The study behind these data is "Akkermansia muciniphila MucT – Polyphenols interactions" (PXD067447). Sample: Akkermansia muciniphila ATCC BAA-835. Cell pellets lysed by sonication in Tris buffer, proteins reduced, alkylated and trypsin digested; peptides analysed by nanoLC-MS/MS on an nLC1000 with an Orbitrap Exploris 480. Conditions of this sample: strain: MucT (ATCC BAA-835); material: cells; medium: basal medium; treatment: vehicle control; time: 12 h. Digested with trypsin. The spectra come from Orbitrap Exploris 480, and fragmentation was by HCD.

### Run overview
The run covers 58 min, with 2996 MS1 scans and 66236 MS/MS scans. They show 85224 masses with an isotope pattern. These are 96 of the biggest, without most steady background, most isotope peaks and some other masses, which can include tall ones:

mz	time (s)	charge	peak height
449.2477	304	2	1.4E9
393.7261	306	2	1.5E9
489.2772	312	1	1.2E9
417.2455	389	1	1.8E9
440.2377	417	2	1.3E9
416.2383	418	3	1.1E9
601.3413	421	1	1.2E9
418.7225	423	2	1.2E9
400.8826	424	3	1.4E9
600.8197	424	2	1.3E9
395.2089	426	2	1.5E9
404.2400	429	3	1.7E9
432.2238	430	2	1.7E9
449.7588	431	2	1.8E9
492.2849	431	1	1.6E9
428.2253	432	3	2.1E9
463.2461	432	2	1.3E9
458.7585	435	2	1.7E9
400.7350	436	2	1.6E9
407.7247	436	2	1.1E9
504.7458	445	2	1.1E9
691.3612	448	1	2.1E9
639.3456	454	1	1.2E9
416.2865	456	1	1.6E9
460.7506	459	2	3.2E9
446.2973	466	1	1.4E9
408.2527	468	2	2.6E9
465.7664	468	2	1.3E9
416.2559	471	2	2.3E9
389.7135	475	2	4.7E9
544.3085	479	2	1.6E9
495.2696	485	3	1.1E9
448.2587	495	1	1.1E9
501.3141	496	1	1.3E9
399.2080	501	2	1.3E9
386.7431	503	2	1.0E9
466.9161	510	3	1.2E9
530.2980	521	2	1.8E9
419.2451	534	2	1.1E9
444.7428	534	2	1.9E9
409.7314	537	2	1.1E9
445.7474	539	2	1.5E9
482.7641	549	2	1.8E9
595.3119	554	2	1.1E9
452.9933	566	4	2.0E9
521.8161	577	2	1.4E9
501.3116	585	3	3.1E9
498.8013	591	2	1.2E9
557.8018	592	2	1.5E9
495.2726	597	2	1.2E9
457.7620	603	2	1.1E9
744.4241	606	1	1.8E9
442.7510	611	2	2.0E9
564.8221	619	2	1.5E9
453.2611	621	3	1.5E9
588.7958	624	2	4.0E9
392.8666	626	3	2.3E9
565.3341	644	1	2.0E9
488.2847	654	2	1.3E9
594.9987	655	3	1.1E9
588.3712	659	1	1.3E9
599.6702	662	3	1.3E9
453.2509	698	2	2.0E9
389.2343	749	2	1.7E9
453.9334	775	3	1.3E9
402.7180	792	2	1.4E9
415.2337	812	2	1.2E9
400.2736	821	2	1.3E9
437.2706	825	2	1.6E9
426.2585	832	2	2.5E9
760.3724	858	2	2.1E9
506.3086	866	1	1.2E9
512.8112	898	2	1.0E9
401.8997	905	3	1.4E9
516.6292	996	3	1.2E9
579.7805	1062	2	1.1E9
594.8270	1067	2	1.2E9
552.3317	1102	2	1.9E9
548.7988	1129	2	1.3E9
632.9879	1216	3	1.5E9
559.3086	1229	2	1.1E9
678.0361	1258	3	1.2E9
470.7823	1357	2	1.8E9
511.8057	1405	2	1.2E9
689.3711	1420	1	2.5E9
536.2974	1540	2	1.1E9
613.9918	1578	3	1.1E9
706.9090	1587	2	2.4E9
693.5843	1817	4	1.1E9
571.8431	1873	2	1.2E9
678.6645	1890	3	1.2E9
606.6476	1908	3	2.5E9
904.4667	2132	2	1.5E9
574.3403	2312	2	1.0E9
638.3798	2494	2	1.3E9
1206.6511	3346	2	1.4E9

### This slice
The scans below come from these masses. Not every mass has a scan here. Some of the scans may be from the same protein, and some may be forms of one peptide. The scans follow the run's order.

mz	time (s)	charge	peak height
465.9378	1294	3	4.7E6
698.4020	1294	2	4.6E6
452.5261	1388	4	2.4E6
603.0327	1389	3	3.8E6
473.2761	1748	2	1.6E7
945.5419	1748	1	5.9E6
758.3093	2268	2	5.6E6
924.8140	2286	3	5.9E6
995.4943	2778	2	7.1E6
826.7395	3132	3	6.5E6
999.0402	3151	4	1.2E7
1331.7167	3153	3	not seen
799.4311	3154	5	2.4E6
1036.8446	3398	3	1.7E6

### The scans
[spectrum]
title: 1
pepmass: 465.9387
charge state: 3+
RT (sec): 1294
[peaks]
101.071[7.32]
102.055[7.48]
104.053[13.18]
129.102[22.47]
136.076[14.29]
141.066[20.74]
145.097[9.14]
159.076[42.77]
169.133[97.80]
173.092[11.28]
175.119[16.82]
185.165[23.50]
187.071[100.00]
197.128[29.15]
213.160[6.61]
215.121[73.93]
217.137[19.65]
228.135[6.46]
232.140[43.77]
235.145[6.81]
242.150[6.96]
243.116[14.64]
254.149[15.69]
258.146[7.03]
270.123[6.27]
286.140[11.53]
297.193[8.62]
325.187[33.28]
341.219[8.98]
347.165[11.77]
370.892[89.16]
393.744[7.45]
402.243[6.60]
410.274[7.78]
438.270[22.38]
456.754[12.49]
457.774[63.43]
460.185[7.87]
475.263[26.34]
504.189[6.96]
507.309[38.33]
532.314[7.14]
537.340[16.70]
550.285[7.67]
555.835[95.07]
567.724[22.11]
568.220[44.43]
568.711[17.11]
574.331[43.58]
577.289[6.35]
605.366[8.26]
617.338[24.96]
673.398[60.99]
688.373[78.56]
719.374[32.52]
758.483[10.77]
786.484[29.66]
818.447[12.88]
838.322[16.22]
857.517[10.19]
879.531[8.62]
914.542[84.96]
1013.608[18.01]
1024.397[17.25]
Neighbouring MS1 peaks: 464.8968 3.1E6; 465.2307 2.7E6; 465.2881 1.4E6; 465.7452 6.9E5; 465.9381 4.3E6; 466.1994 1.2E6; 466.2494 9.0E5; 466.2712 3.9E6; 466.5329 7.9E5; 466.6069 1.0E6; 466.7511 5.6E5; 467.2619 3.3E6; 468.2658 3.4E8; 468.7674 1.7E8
Proposed sequence: GEVPVGAIVVKDGR
ID confidence: very strong
Peak identities: b(2) at 187.071 | internal VP-28 at 169.133 | y(11)(2+) at 555.835 | y(11)(3+) at 370.892 | y(9) at 914.542 | y(9)(2+) at 457.774 | y(6) at 673.398 | y(2) at 232.140 | y(5) at 574.331 | a(2) at 159.076 | y(10)(2+) at 507.309 | internal PVGA at 325.187 | y(7) at 786.484 | internal VP at 197.128 | y(4) at 475.263 | internal IV-28 at 185.165 | internal PVGAI at 438.270 | y(10) at 1013.608 | y(1) at 175.119 | internal PVGAIV at 537.340 | internal PVG at 254.149 | y(3) at 347.165 | b(3) at 286.140 | y(8) at 857.517 | internal VGAI at 341.219 | y(12)(2+) at 605.366 | imm(E) at 102.055 | y(7)(2+) at 393.744 | a(3) at 258.146 | internal GAI at 242.150 | internal IV at 213.160 | internal VGA at 228.135

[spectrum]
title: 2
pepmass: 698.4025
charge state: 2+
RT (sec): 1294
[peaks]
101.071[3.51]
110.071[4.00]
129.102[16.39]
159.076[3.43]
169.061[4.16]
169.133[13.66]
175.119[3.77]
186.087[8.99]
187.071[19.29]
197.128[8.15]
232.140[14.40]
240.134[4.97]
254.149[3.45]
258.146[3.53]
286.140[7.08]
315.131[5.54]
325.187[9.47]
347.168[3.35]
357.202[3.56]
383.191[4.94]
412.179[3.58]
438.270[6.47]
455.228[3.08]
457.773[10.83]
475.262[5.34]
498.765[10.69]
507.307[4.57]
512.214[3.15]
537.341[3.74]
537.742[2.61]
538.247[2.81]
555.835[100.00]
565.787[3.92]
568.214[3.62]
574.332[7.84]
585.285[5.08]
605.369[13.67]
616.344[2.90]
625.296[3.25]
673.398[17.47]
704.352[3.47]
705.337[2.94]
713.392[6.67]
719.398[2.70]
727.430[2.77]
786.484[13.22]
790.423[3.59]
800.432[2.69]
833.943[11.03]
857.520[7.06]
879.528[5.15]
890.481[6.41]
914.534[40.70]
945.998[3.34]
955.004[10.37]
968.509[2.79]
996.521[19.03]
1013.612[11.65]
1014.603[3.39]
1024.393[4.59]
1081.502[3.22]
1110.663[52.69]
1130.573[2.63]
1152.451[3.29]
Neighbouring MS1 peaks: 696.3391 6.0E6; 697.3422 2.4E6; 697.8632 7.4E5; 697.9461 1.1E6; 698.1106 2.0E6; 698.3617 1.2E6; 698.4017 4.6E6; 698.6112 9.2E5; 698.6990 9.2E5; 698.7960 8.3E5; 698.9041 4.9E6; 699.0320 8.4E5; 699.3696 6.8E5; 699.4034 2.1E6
Same neutral mass as scan 1, in a different charge state and at about the same time. Recurring here: scan 1's y(7), y(8), y(9), y(9)(2+), y(10), y(10)(2+), y(11)(2+) and y(12)(2+).
Proposed sequence: GEVPVGAIVVKDGR
ID confidence: very strong
Peak identities: y(11)(2+) at 555.835 | y(11) at 1110.663 | y(9) at 914.534 | b(2) at 187.071 | y(6) at 673.398 | y(2) at 232.140 | y(12)(2+) at 605.369 | internal VP-28 at 169.133 | y(7) at 786.484 | y(10) at 1013.612 | y(9)(2+) at 457.773 | internal PVGA at 325.187 | internal VP at 197.128 | y(5) at 574.332 | b(3) at 286.140 | y(8) at 857.520 | internal PVGAI at 438.270 | y(4) at 475.262 | b(4) at 383.191 | y(10)(2+) at 507.307 | b(2)-18 at 169.061 | y(1) at 175.119 | internal PVGAIV at 537.341 | a(3) at 258.146 | internal PVG at 254.149 | a(2) at 159.076 | y(3) at 347.168

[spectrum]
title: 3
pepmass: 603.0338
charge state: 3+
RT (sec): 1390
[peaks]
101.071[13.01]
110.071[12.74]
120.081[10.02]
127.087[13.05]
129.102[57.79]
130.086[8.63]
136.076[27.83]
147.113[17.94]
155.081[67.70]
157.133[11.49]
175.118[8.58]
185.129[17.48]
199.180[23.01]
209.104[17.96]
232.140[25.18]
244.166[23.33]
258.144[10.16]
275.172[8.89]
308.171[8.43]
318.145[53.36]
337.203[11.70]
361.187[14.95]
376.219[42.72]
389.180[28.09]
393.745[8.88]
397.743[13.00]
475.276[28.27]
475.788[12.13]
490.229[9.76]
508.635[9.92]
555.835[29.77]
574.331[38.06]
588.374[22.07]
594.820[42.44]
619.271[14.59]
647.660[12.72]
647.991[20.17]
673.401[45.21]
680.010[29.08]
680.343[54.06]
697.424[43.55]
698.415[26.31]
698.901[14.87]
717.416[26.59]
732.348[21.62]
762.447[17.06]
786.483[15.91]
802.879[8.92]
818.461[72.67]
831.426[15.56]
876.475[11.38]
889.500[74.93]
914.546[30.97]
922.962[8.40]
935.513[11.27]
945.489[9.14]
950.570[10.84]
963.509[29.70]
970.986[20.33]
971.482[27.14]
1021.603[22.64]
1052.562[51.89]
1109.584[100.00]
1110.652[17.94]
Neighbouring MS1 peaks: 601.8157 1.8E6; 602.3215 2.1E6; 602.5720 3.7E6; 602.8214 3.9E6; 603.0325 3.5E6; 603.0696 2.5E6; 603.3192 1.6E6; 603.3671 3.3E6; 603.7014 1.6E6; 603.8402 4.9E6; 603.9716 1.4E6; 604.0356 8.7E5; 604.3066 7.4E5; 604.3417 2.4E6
Compared with scan 1, this peptide measures about 411.29 Da heavier. Shared peaks include scan 1's y(1), y(2), y(5), y(6), y(7), y(7)(2+), y(9) and y(11)(2+). Moved by the same mass: scan 1's b(3) to 697.424 (b(7) here).
Proposed sequence: ALVKGEVPVGAIVVKDGR
ID confidence: very strong
Peak identities: y(6) at 673.401 | b(7) at 697.424 | y(5) at 574.331 | y(9) at 914.546 | y(11)(2+) at 555.835 | y(2) at 232.140 | b(11) at 1021.603 | y(11) at 1110.652 | b(2) at 185.129 | y(15)(2+) at 762.447 | y(7) at 786.483 | b(8)(2+) at 397.743 | b(10)(2+) at 475.788 | y(6)(2+) at 337.203 | a(2) at 157.133 | b(10) at 950.570 | y(15)(3+) at 508.635 | y(7)(2+) at 393.745 | y(1) at 175.118

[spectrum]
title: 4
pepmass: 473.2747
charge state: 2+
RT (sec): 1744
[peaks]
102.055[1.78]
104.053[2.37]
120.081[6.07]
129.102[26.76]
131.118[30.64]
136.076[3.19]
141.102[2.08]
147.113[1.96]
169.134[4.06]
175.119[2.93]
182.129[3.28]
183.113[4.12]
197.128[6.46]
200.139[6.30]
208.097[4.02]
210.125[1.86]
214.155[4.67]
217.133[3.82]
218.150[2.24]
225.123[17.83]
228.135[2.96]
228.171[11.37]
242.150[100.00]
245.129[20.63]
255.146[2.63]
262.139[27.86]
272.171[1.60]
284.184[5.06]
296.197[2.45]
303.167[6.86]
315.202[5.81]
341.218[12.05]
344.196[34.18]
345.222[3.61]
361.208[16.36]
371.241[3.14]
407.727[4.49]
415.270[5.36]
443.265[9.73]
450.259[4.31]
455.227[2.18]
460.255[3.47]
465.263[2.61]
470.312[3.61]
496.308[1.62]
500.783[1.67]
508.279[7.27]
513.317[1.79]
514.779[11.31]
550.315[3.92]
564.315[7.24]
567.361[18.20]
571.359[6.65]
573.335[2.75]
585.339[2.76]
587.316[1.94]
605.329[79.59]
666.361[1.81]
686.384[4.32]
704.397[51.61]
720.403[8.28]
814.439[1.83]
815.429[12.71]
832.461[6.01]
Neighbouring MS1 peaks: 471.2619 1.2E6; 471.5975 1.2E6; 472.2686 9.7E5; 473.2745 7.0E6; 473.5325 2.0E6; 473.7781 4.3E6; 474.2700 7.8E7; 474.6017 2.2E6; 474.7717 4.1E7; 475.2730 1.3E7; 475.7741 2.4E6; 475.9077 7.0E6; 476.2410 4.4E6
Proposed sequence: LQVPFVKD
ID confidence: very strong
Peak identities: b(2) at 242.150 | y(5) at 605.329 | y(6) at 704.397 | internal VPF at 344.196 | y(2) at 262.139 | internal PF at 245.129 | b(2)-17 at 225.123 | y(3) at 361.208 | y(7)-17 at 815.429 | b(3) at 341.218 | internal VK at 228.171 | internal VPFV at 443.265 | y(4) at 508.279 | y(5)(2+) at 303.167 | internal VP at 197.128 | imm(F) at 120.081 | y(7) at 832.461 | a(2) at 214.155 | y(7)-18(2+) at 407.727 | y(6)-18 at 686.384 | internal VP-28 at 169.134 | internal PF-28 at 217.133 | b(5) at 585.339 | y(5)-18 at 587.316 | y(7)-18 at 814.439
Further peaks fit a co-eluting peptide: QVFLDGLR [z=2] - y(1) at 175.119 | b(2) at 228.135 | y(3) at 345.222 | y(4) at 460.255 | y(5) at 573.335 | y(6) at 720.403

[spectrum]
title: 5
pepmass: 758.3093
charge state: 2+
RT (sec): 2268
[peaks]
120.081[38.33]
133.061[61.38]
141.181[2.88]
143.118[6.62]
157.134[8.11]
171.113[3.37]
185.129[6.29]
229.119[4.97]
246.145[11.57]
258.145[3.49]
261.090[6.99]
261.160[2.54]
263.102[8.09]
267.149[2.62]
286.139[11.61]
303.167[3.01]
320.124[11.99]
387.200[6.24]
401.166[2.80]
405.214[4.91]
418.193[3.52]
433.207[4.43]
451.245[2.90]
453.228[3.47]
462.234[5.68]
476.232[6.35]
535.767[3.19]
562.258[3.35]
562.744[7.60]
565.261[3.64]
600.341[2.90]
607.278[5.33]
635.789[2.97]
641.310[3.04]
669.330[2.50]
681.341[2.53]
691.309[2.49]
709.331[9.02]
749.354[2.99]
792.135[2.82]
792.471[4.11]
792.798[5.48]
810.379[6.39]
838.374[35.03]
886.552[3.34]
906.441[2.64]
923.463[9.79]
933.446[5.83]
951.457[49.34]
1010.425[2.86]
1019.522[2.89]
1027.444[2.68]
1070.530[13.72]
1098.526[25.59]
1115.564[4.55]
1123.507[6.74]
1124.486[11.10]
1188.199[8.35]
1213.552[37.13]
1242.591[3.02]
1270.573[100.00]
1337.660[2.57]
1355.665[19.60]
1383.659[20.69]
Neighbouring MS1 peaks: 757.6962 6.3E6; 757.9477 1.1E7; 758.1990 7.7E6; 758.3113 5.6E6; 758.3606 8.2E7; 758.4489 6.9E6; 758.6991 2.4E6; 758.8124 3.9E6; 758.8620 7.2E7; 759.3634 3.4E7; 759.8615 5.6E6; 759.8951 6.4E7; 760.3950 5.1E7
Proposed sequence: MEMPGSDEWFMR
ID confidence: strong
Peak identities: imm(F) at 120.081 | y(9) at 1124.486 | y(9)(2+) at 562.744 | b(2) at 261.090 | y(3) at 453.228 | y(8) at 1027.444
Further peaks fit a co-eluting peptide: FFREEELFDGLN [z=2] - y(1) at 133.061 | y(2) at 246.145 | y(3) at 303.167 | y(4) at 418.193 | b(3) at 451.245 | y(5) at 565.261 | b(5) at 709.331 | b(6) at 838.374 | b(7) at 951.457 | b(8) at 1098.526 | b(9) at 1213.552 | b(10) at 1270.573 | b(11) at 1383.659

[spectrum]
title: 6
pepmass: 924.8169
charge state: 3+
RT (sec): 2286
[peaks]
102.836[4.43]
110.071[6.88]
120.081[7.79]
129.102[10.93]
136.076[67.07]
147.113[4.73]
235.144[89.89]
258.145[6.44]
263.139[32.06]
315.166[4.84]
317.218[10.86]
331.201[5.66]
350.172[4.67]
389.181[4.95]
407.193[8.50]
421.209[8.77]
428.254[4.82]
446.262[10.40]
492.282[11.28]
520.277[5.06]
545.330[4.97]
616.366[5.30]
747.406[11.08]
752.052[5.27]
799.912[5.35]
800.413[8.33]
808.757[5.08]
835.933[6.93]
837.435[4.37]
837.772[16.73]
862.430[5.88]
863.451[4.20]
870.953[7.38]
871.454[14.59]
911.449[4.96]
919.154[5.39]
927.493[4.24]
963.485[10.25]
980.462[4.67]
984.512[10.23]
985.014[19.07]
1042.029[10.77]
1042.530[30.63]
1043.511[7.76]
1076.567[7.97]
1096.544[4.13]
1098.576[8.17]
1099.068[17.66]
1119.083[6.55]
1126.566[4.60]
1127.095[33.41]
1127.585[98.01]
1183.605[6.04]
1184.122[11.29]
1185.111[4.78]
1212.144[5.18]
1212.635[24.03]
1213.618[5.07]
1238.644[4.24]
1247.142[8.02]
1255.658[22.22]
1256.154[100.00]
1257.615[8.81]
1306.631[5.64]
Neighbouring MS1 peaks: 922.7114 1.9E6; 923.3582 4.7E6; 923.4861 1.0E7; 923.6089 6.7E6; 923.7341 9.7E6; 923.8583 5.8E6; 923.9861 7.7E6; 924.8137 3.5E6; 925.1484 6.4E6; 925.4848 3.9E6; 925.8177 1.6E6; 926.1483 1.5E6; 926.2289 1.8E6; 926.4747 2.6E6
Proposed sequence: YVSGLGLDNIAAHEQKLTDMAVEGLK
ID confidence: very strong
Peak identities: a(2) at 235.144 | imm(Y) at 136.076 | y(21)(2+) at 1127.095 | b(2) at 263.139 | y(24)(2+) at 1255.658 | y(18)(2+)+i at 985.014 | y(16)(2+)+i at 871.454 | a(5) at 492.282 | y(7) at 747.406 | y(1)-18 at 129.102 | y(3) at 317.218 | y(19)(2+) at 1042.029 | y(4) at 446.262 | y(9) at 963.485 | y(18)(2+) at 984.512 | b(4) at 407.193 | y(14)(2+)+i at 800.413 | y(20)(2+) at 1098.576 | y(24)-17(2+) at 1247.142 | y(10) at 1076.567 | y(16)(2+) at 870.953 | imm(H) at 110.071 | internal SGL at 258.145 | y(8) at 862.430 | y(14)(2+) at 799.912 | y(6) at 616.366 | y(23)(2+) at 1212.144 | b(5) at 520.277 | y(5) at 545.330 | b(4)-18 at 389.181 | internal SGLG at 315.166 | y(4)-18 at 428.254 | y(1) at 147.113 | b(3) at 350.172 | y(24)(3+) at 837.435 | y(17)(2+) at 927.493

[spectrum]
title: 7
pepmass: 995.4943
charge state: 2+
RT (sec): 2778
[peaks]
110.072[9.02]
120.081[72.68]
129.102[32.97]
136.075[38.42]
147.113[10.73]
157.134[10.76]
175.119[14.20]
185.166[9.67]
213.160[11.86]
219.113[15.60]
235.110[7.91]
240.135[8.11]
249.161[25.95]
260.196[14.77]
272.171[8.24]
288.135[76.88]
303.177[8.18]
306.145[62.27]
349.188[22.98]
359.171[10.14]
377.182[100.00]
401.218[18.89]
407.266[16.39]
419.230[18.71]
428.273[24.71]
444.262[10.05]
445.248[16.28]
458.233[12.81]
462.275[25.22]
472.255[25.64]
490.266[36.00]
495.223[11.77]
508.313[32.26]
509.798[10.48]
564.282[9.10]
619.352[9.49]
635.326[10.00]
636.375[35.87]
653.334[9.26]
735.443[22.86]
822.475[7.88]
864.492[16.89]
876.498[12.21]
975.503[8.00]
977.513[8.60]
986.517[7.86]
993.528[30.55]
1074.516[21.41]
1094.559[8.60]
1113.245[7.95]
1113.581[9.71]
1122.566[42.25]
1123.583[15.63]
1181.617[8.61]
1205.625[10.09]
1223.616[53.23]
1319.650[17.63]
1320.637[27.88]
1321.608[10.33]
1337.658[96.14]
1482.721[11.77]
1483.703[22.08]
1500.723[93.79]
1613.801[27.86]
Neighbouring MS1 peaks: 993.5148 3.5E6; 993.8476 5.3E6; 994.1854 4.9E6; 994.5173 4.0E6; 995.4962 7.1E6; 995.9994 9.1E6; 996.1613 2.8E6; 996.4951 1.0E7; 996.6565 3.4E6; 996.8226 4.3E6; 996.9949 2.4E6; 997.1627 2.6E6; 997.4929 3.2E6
Proposed sequence: ASFALYNTEEEVQTFLK
ID confidence: very strong
Peak identities: b(4) at 377.182 | y(11) at 1337.658 | y(12) at 1500.723 | b(3)-18 at 288.135 | imm(F) at 120.081 | b(3) at 306.145 | y(10) at 1223.616 | y(9) at 1122.566 | imm(Y) at 136.075 | b(5) at 490.266 | y(5) at 636.375 | y(1)-18 at 129.102 | y(4) at 508.313 | y(8) at 993.528 | y(11)-17 at 1320.637 | y(13) at 1613.801 | b(5)-18 at 472.255 | a(5) at 462.275 | a(4) at 349.188 | y(6) at 735.443 | y(12)-17 at 1483.703 | internal SFAL at 419.230 | y(11)-18 at 1319.650 | y(7) at 864.492 | y(3) at 407.266 | internal FA at 219.113 | y(2) at 260.196 | y(12)-18 at 1482.721 | y(1) at 147.113 | b(4)-18 at 359.171 | b(6)-18 at 635.326 | y(5)-17 at 619.352 | b(6) at 653.334 | y(8)-18 at 975.503 | internal SF at 235.110

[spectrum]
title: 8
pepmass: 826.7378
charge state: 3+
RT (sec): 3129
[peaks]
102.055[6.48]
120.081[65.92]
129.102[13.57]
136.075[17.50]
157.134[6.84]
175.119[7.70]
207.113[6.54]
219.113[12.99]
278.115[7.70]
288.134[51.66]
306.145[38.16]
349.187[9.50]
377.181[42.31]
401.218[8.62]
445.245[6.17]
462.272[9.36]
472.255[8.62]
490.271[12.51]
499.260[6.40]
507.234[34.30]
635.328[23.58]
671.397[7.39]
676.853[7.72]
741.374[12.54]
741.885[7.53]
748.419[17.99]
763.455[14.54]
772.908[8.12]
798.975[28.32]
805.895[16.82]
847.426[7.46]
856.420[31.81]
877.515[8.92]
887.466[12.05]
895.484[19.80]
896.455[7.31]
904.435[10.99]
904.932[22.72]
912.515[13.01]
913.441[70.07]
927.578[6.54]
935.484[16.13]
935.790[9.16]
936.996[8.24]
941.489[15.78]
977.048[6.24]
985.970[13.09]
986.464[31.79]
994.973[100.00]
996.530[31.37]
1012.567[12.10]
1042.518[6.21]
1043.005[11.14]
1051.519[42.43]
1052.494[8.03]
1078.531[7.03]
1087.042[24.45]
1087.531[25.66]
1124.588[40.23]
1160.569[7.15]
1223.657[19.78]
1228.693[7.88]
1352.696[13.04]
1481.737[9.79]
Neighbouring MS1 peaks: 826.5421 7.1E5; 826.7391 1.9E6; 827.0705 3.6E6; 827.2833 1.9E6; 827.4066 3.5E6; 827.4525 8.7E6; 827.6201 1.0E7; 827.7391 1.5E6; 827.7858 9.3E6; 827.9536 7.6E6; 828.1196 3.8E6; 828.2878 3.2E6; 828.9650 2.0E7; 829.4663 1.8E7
Relative to scan 7, this peptide measures about 488.22 Da heavier. The peaks in common include that scan's b(3), b(4) and b(5). Shifted by that mass: scan 7's y(1) to 635.328 (y(5) here), y(2) to 748.419 (y(6) here), y(3) to 895.484 (y(7) here), y(4) to 996.530 (y(8) here), y(5) to 1124.588 (y(9) here).
Proposed sequence: ASFALYNTEEEVQTFLKSMNR
ID confidence: very strong
Peak identities: y(16)(2+) at 994.973 | y(15)(2+) at 913.441 | imm(F) at 120.081 | b(3)-18 at 288.134 | y(17)(2+) at 1051.519 | b(4) at 377.181 | y(9) at 1124.588 | b(3) at 306.145 | y(4) at 507.234 | y(14)(2+) at 856.420 | y(16)-17(2+) at 986.464 | y(8) at 996.530 | y(18)(2+) at 1087.042 | y(5) at 635.328 | y(15)-17(2+) at 904.932 | y(7) at 895.484 | y(10) at 1223.657 | y(6) at 748.419 | imm(Y) at 136.075 | y(13)(2+) at 805.895 | y(16)-18(2+) at 985.970 | y(11) at 1352.696 | internal FA at 219.113 | y(12)(2+) at 741.374 | b(5) at 490.271 | y(17)-17(2+) at 1043.005 | y(15)-18(2+) at 904.435 | y(12) at 1481.737 | a(4) at 349.187 | a(5) at 462.272 | b(5)-18 at 472.255 | y(11)(2+) at 676.853 | y(1) at 175.119 | internal YN at 278.115 | y(19)(2+) at 1160.569 | imm(E) at 102.055 | y(17)-18(2+) at 1042.518

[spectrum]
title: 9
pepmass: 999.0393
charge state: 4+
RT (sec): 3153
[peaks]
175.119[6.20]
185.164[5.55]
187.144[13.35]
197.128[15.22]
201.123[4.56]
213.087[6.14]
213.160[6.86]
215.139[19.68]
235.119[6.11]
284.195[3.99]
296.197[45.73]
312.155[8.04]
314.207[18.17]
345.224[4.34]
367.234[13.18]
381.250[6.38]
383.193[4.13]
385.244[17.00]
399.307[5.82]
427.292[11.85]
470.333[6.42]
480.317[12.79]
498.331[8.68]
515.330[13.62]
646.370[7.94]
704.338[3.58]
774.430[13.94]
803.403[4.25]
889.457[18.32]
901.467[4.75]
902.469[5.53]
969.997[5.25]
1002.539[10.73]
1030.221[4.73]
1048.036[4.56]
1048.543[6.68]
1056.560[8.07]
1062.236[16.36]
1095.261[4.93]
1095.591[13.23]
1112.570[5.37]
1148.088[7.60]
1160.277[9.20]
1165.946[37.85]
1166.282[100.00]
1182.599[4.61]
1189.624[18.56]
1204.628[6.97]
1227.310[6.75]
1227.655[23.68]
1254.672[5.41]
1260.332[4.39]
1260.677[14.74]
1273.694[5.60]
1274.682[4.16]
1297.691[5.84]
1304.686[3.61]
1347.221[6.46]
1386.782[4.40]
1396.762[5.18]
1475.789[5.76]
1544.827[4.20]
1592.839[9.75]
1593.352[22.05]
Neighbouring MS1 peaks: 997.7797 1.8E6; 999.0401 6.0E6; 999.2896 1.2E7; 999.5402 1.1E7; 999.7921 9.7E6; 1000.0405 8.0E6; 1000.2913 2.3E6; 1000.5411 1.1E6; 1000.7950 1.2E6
Proposed sequence: LTVLAPDVPHSAVVSVLAEGVHHYDLGTLLDQMGIAVR
ID confidence: very strong
Peak identities: y(33)(3+)+i at 1166.282 | b(3)-18 at 296.197 | y(33)(3+) at 1165.946 | y(30)(2+)+i at 1593.352 | b(2) at 215.139 | y(34)(3+) at 1189.624 | y(8) at 889.457 | b(3) at 314.207 | internal TVLA at 385.244 | y(30)(3+) at 1062.236 | b(2)-18 at 197.128 | y(36)(3+)+i at 1260.677 | y(7) at 774.430 | y(5) at 515.330 | a(2) at 187.144 | y(31)(3+)+i at 1095.591 | b(5)-18 at 480.317 | b(4) at 427.292 | y(9) at 1002.539 | y(30)(2+) at 1592.839 | b(33)(3+) at 1160.277 | b(5) at 498.331 | internal PDV at 312.155 | y(6) at 646.370 | y(21)(2+) at 1148.088 | y(22)(2+) at 1204.628 | internal VL at 213.160 | y(35)(3+) at 1227.310 | y(19)(2+)+i at 1048.543 | y(25)(2+) at 1347.221 | a(5) at 470.333 | internal VLAP at 381.250 | y(1) at 175.119 | internal PD at 213.087 | internal PH at 235.119 | y(24)(2+) at 1297.691 | y(28)(2+) at 1475.789 | y(12) at 1273.694 | internal VL-28 at 185.164 | y(20)(2+) at 1112.570 | y(17)(2+) at 969.997 | y(26)(2+) at 1396.762 | y(31)(3+) at 1095.261 | y(16)(2+) at 901.467 | y(19)(2+) at 1048.036 | internal TV at 201.123 | y(13) at 1386.782 | y(36)(3+) at 1260.332 | y(3) at 345.224 | y(22)(3+) at 803.403 | internal APDV at 383.193 | internal VLA at 284.195

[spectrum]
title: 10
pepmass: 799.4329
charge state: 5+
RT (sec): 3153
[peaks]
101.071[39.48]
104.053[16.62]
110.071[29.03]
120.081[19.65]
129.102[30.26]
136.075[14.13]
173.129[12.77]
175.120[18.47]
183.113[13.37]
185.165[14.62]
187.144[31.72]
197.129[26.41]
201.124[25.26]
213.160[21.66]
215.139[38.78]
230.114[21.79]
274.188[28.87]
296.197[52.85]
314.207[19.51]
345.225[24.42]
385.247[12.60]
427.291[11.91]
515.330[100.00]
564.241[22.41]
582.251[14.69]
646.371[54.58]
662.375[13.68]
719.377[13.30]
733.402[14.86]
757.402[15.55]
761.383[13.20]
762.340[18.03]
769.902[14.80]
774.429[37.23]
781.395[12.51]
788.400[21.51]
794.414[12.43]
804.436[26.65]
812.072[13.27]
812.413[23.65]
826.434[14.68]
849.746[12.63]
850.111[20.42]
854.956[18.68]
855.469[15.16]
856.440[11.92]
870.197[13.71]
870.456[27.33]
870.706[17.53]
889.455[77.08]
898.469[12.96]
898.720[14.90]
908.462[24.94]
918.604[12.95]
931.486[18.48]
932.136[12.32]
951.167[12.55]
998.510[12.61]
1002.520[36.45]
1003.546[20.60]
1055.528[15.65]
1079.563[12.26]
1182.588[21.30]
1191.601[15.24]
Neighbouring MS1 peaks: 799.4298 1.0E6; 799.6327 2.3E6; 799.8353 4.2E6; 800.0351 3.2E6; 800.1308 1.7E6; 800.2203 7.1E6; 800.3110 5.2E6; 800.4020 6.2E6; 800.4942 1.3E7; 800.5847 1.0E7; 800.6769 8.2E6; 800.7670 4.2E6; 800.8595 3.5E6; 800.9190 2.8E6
The same neutral mass as scan 9, in a different charge state and at about the same time. The peaks in common include that scan's b(3), b(4), y(1), y(3), y(5), y(6), y(7) and y(8).
Proposed sequence: LTVLAPDVPHSAVVSVLAEGVHHYDLGTLLDQMGIAVR
ID confidence: strong
Peak identities: y(5) at 515.330 | y(8) at 889.455 | y(6) at 646.371 | b(3)-18 at 296.197 | imm(Q) at 101.071 | b(2) at 215.139 | y(7) at 774.429 | a(2) at 187.144 | imm(H) at 110.071 | y(2) at 274.188 | b(2)-18 at 197.129 | internal TV at 201.124 | y(3) at 345.225 | internal VL at 213.160 | b(3) at 314.207 | y(1) at 175.120 | imm(M) at 104.053 | y(7)-17 at 757.402 | internal VL-28 at 185.165 | imm(Y) at 136.075 | internal TV-18 at 183.113 | y(25)(3+) at 898.469 | internal TV-28 at 173.129 | internal TVLA at 385.247 | b(4) at 427.291

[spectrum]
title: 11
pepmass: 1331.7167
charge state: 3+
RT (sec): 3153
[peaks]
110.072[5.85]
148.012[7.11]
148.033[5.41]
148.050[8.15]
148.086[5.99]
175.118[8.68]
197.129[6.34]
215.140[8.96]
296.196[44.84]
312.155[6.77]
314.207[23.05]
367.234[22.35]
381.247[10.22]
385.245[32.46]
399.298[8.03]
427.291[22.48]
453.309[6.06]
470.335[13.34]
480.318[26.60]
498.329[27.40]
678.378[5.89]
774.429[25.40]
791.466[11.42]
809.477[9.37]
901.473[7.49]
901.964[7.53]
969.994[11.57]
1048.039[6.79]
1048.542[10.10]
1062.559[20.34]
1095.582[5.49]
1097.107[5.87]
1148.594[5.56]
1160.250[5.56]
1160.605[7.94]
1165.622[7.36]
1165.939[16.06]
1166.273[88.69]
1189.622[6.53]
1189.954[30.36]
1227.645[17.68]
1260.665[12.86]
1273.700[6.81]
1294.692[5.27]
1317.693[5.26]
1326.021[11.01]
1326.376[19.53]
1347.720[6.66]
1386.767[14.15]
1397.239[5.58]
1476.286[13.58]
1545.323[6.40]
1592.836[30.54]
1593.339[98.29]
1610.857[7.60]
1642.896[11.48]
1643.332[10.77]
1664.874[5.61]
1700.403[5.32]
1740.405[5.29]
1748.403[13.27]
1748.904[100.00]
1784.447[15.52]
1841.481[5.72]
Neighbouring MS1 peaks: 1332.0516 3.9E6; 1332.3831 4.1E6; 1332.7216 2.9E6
Same neutral mass as scan 10, at another charge and at about the same time. Shared peaks include that scan's b(2), b(3), b(4), y(1) and y(7).
Proposed sequence: LTVLAPDVPHSAVVSVLAEGVHHYDLGTLLDQMGIAVR
ID confidence: strong
Peak identities: y(30)(2+)+i at 1593.339 | b(3)-18 at 296.196 | internal TVLA at 385.245 | y(30)(2+) at 1592.836 | b(5) at 498.329 | b(5)-18 at 480.318 | y(7) at 774.429 | b(3) at 314.207 | b(4) at 427.291 | y(13) at 1386.767 | a(5) at 470.335 | y(33)(2+) at 1748.403 | y(17)(2+) at 969.994 | b(8)-18 at 791.466 | p-17(3+) at 1326.021 | internal VLAP at 381.247 | y(19)(2+)+i at 1048.542 | b(8) at 809.477 | b(2) at 215.140 | y(1) at 175.118 | a(4) at 399.298 | y(16)(2+) at 901.473 | y(12) at 1273.700 | y(19)(2+) at 1048.039 | internal PDV at 312.155 | b(2)-18 at 197.129 | imm(H) at 110.072 | y(15) at 1664.874

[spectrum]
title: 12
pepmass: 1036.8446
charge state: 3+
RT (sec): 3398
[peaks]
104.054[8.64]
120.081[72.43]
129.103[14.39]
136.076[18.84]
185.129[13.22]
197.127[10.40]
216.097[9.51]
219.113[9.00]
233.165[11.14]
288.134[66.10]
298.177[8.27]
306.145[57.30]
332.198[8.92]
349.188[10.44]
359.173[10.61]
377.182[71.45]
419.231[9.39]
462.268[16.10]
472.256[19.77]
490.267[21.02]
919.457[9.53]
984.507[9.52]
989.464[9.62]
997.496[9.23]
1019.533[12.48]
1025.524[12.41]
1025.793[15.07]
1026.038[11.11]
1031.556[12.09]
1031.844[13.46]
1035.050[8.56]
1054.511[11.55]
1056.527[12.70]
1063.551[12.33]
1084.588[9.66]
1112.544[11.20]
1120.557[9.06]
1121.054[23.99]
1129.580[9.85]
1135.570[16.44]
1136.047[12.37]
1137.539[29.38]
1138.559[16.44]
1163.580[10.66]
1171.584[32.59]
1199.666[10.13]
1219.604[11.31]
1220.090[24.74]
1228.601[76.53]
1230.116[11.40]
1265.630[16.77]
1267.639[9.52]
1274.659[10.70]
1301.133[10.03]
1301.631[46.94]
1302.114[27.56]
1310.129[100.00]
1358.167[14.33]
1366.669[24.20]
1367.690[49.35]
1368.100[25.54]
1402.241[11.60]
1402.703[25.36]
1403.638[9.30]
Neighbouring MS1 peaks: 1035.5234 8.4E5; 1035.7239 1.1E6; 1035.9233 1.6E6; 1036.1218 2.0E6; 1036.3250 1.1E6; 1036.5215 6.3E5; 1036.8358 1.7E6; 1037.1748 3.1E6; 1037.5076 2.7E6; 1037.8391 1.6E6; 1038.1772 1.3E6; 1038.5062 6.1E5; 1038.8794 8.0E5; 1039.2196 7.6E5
Relative to scan 8, this peptide measures about 630.32 Da heavier. Shared peaks include that scan's b(3), b(4) and b(5). Shifted by that mass, divided by the ion's charge: scan 8's y(4) to 1137.539 (y(10) here), y(5) to 1265.630 (y(11) here), y(12)(2+) to 1056.527 (y(18)(2+) here), y(13)(2+) to 1121.054 (y(19)(2+) here), y(14)(2+) to 1171.584 (y(20)(2+) here).
Proposed sequence: ASFALYNTEEEVQTFLKSMNRALDMLS
ID confidence: strong
Peak identities: y(22)(2+) at 1310.129 | y(21)(2+) at 1228.601 | imm(F) at 120.081 | b(4) at 377.182 | b(3)-18 at 288.134 | b(3) at 306.145 | y(20)(2+) at 1171.584 | y(10) at 1137.539 | y(21)-17(2+) at 1220.090 | y(23)(2+) at 1366.669 | y(19)(2+) at 1121.054 | b(5) at 490.267 | b(5)-18 at 472.256 | imm(Y) at 136.076 | y(11) at 1265.630 | a(5) at 462.268 | y(23)-17(2+) at 1358.167 | internal AL at 185.129 | y(18)(2+) at 1056.527 | y(19)-17(2+) at 1112.544 | b(4)-18 at 359.173 | a(4) at 349.188 | y(22)-18(2+) at 1301.133 | y(8) at 919.457 | internal NT at 216.097 | internal SFAL at 419.231 | internal FA at 219.113 | internal FAL at 332.198 | imm(M) at 104.054

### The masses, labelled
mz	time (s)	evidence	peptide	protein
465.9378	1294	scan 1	GEVPVGAIVVKDGR	tadA
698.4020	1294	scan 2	GEVPVGAIVVKDGR	tadA
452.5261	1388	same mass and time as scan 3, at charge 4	ALVKGEVPVGAIVVKDGR	tadA
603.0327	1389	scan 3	ALVKGEVPVGAIVVKDGR	tadA
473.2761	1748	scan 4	LQVPFVKD	Cytochrome bd ubiquinol oxidase subunit I (B2UM69)
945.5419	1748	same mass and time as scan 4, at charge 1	LQVPFVKD	Cytochrome bd ubiquinol oxidase subunit I (B2UM69)
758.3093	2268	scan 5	MEMPGSDEWFMR	tadA
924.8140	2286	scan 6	YVSGLGLDNIAAHEQKLTDMAVEGLK	Cysteine desulfurase (B2UM88)
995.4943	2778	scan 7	ASFALYNTEEEVQTFLK	Cysteine desulfurase (B2UM88)
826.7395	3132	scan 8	ASFALYNTEEEVQTFLKSMNR	Cysteine desulfurase (B2UM88)
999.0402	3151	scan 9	LTVLAPDVPHSAVVSVLAEGVHHYDLGTLLDQMGIAVR	Cysteine desulfurase (B2UM88)
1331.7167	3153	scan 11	LTVLAPDVPHSAVVSVLAEGVHHYDLGTLLDQMGIAVR	Cysteine desulfurase (B2UM88)
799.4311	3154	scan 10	LTVLAPDVPHSAVVSVLAEGVHHYDLGTLLDQMGIAVR	Cysteine desulfurase (B2UM88)
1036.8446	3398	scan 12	ASFALYNTEEEVQTFLKSMNRALDMLS	Cysteine desulfurase (B2UM88)

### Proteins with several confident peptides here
- Scans 1, 2, 3 and 5: 3 peptides of tRNA-specific adenosine deaminase (tadA, B2UR34). These scans cover residues 7-18 and 27-44 of its 181 residues.
- Scans 6, 7, 8, 9, 10, 11 and 12: 5 peptides of Cysteine desulfurase (Amuc_0193, B2UM88). These scans cover residues 294-319, 324-361 and 382-408 of its 408 residues.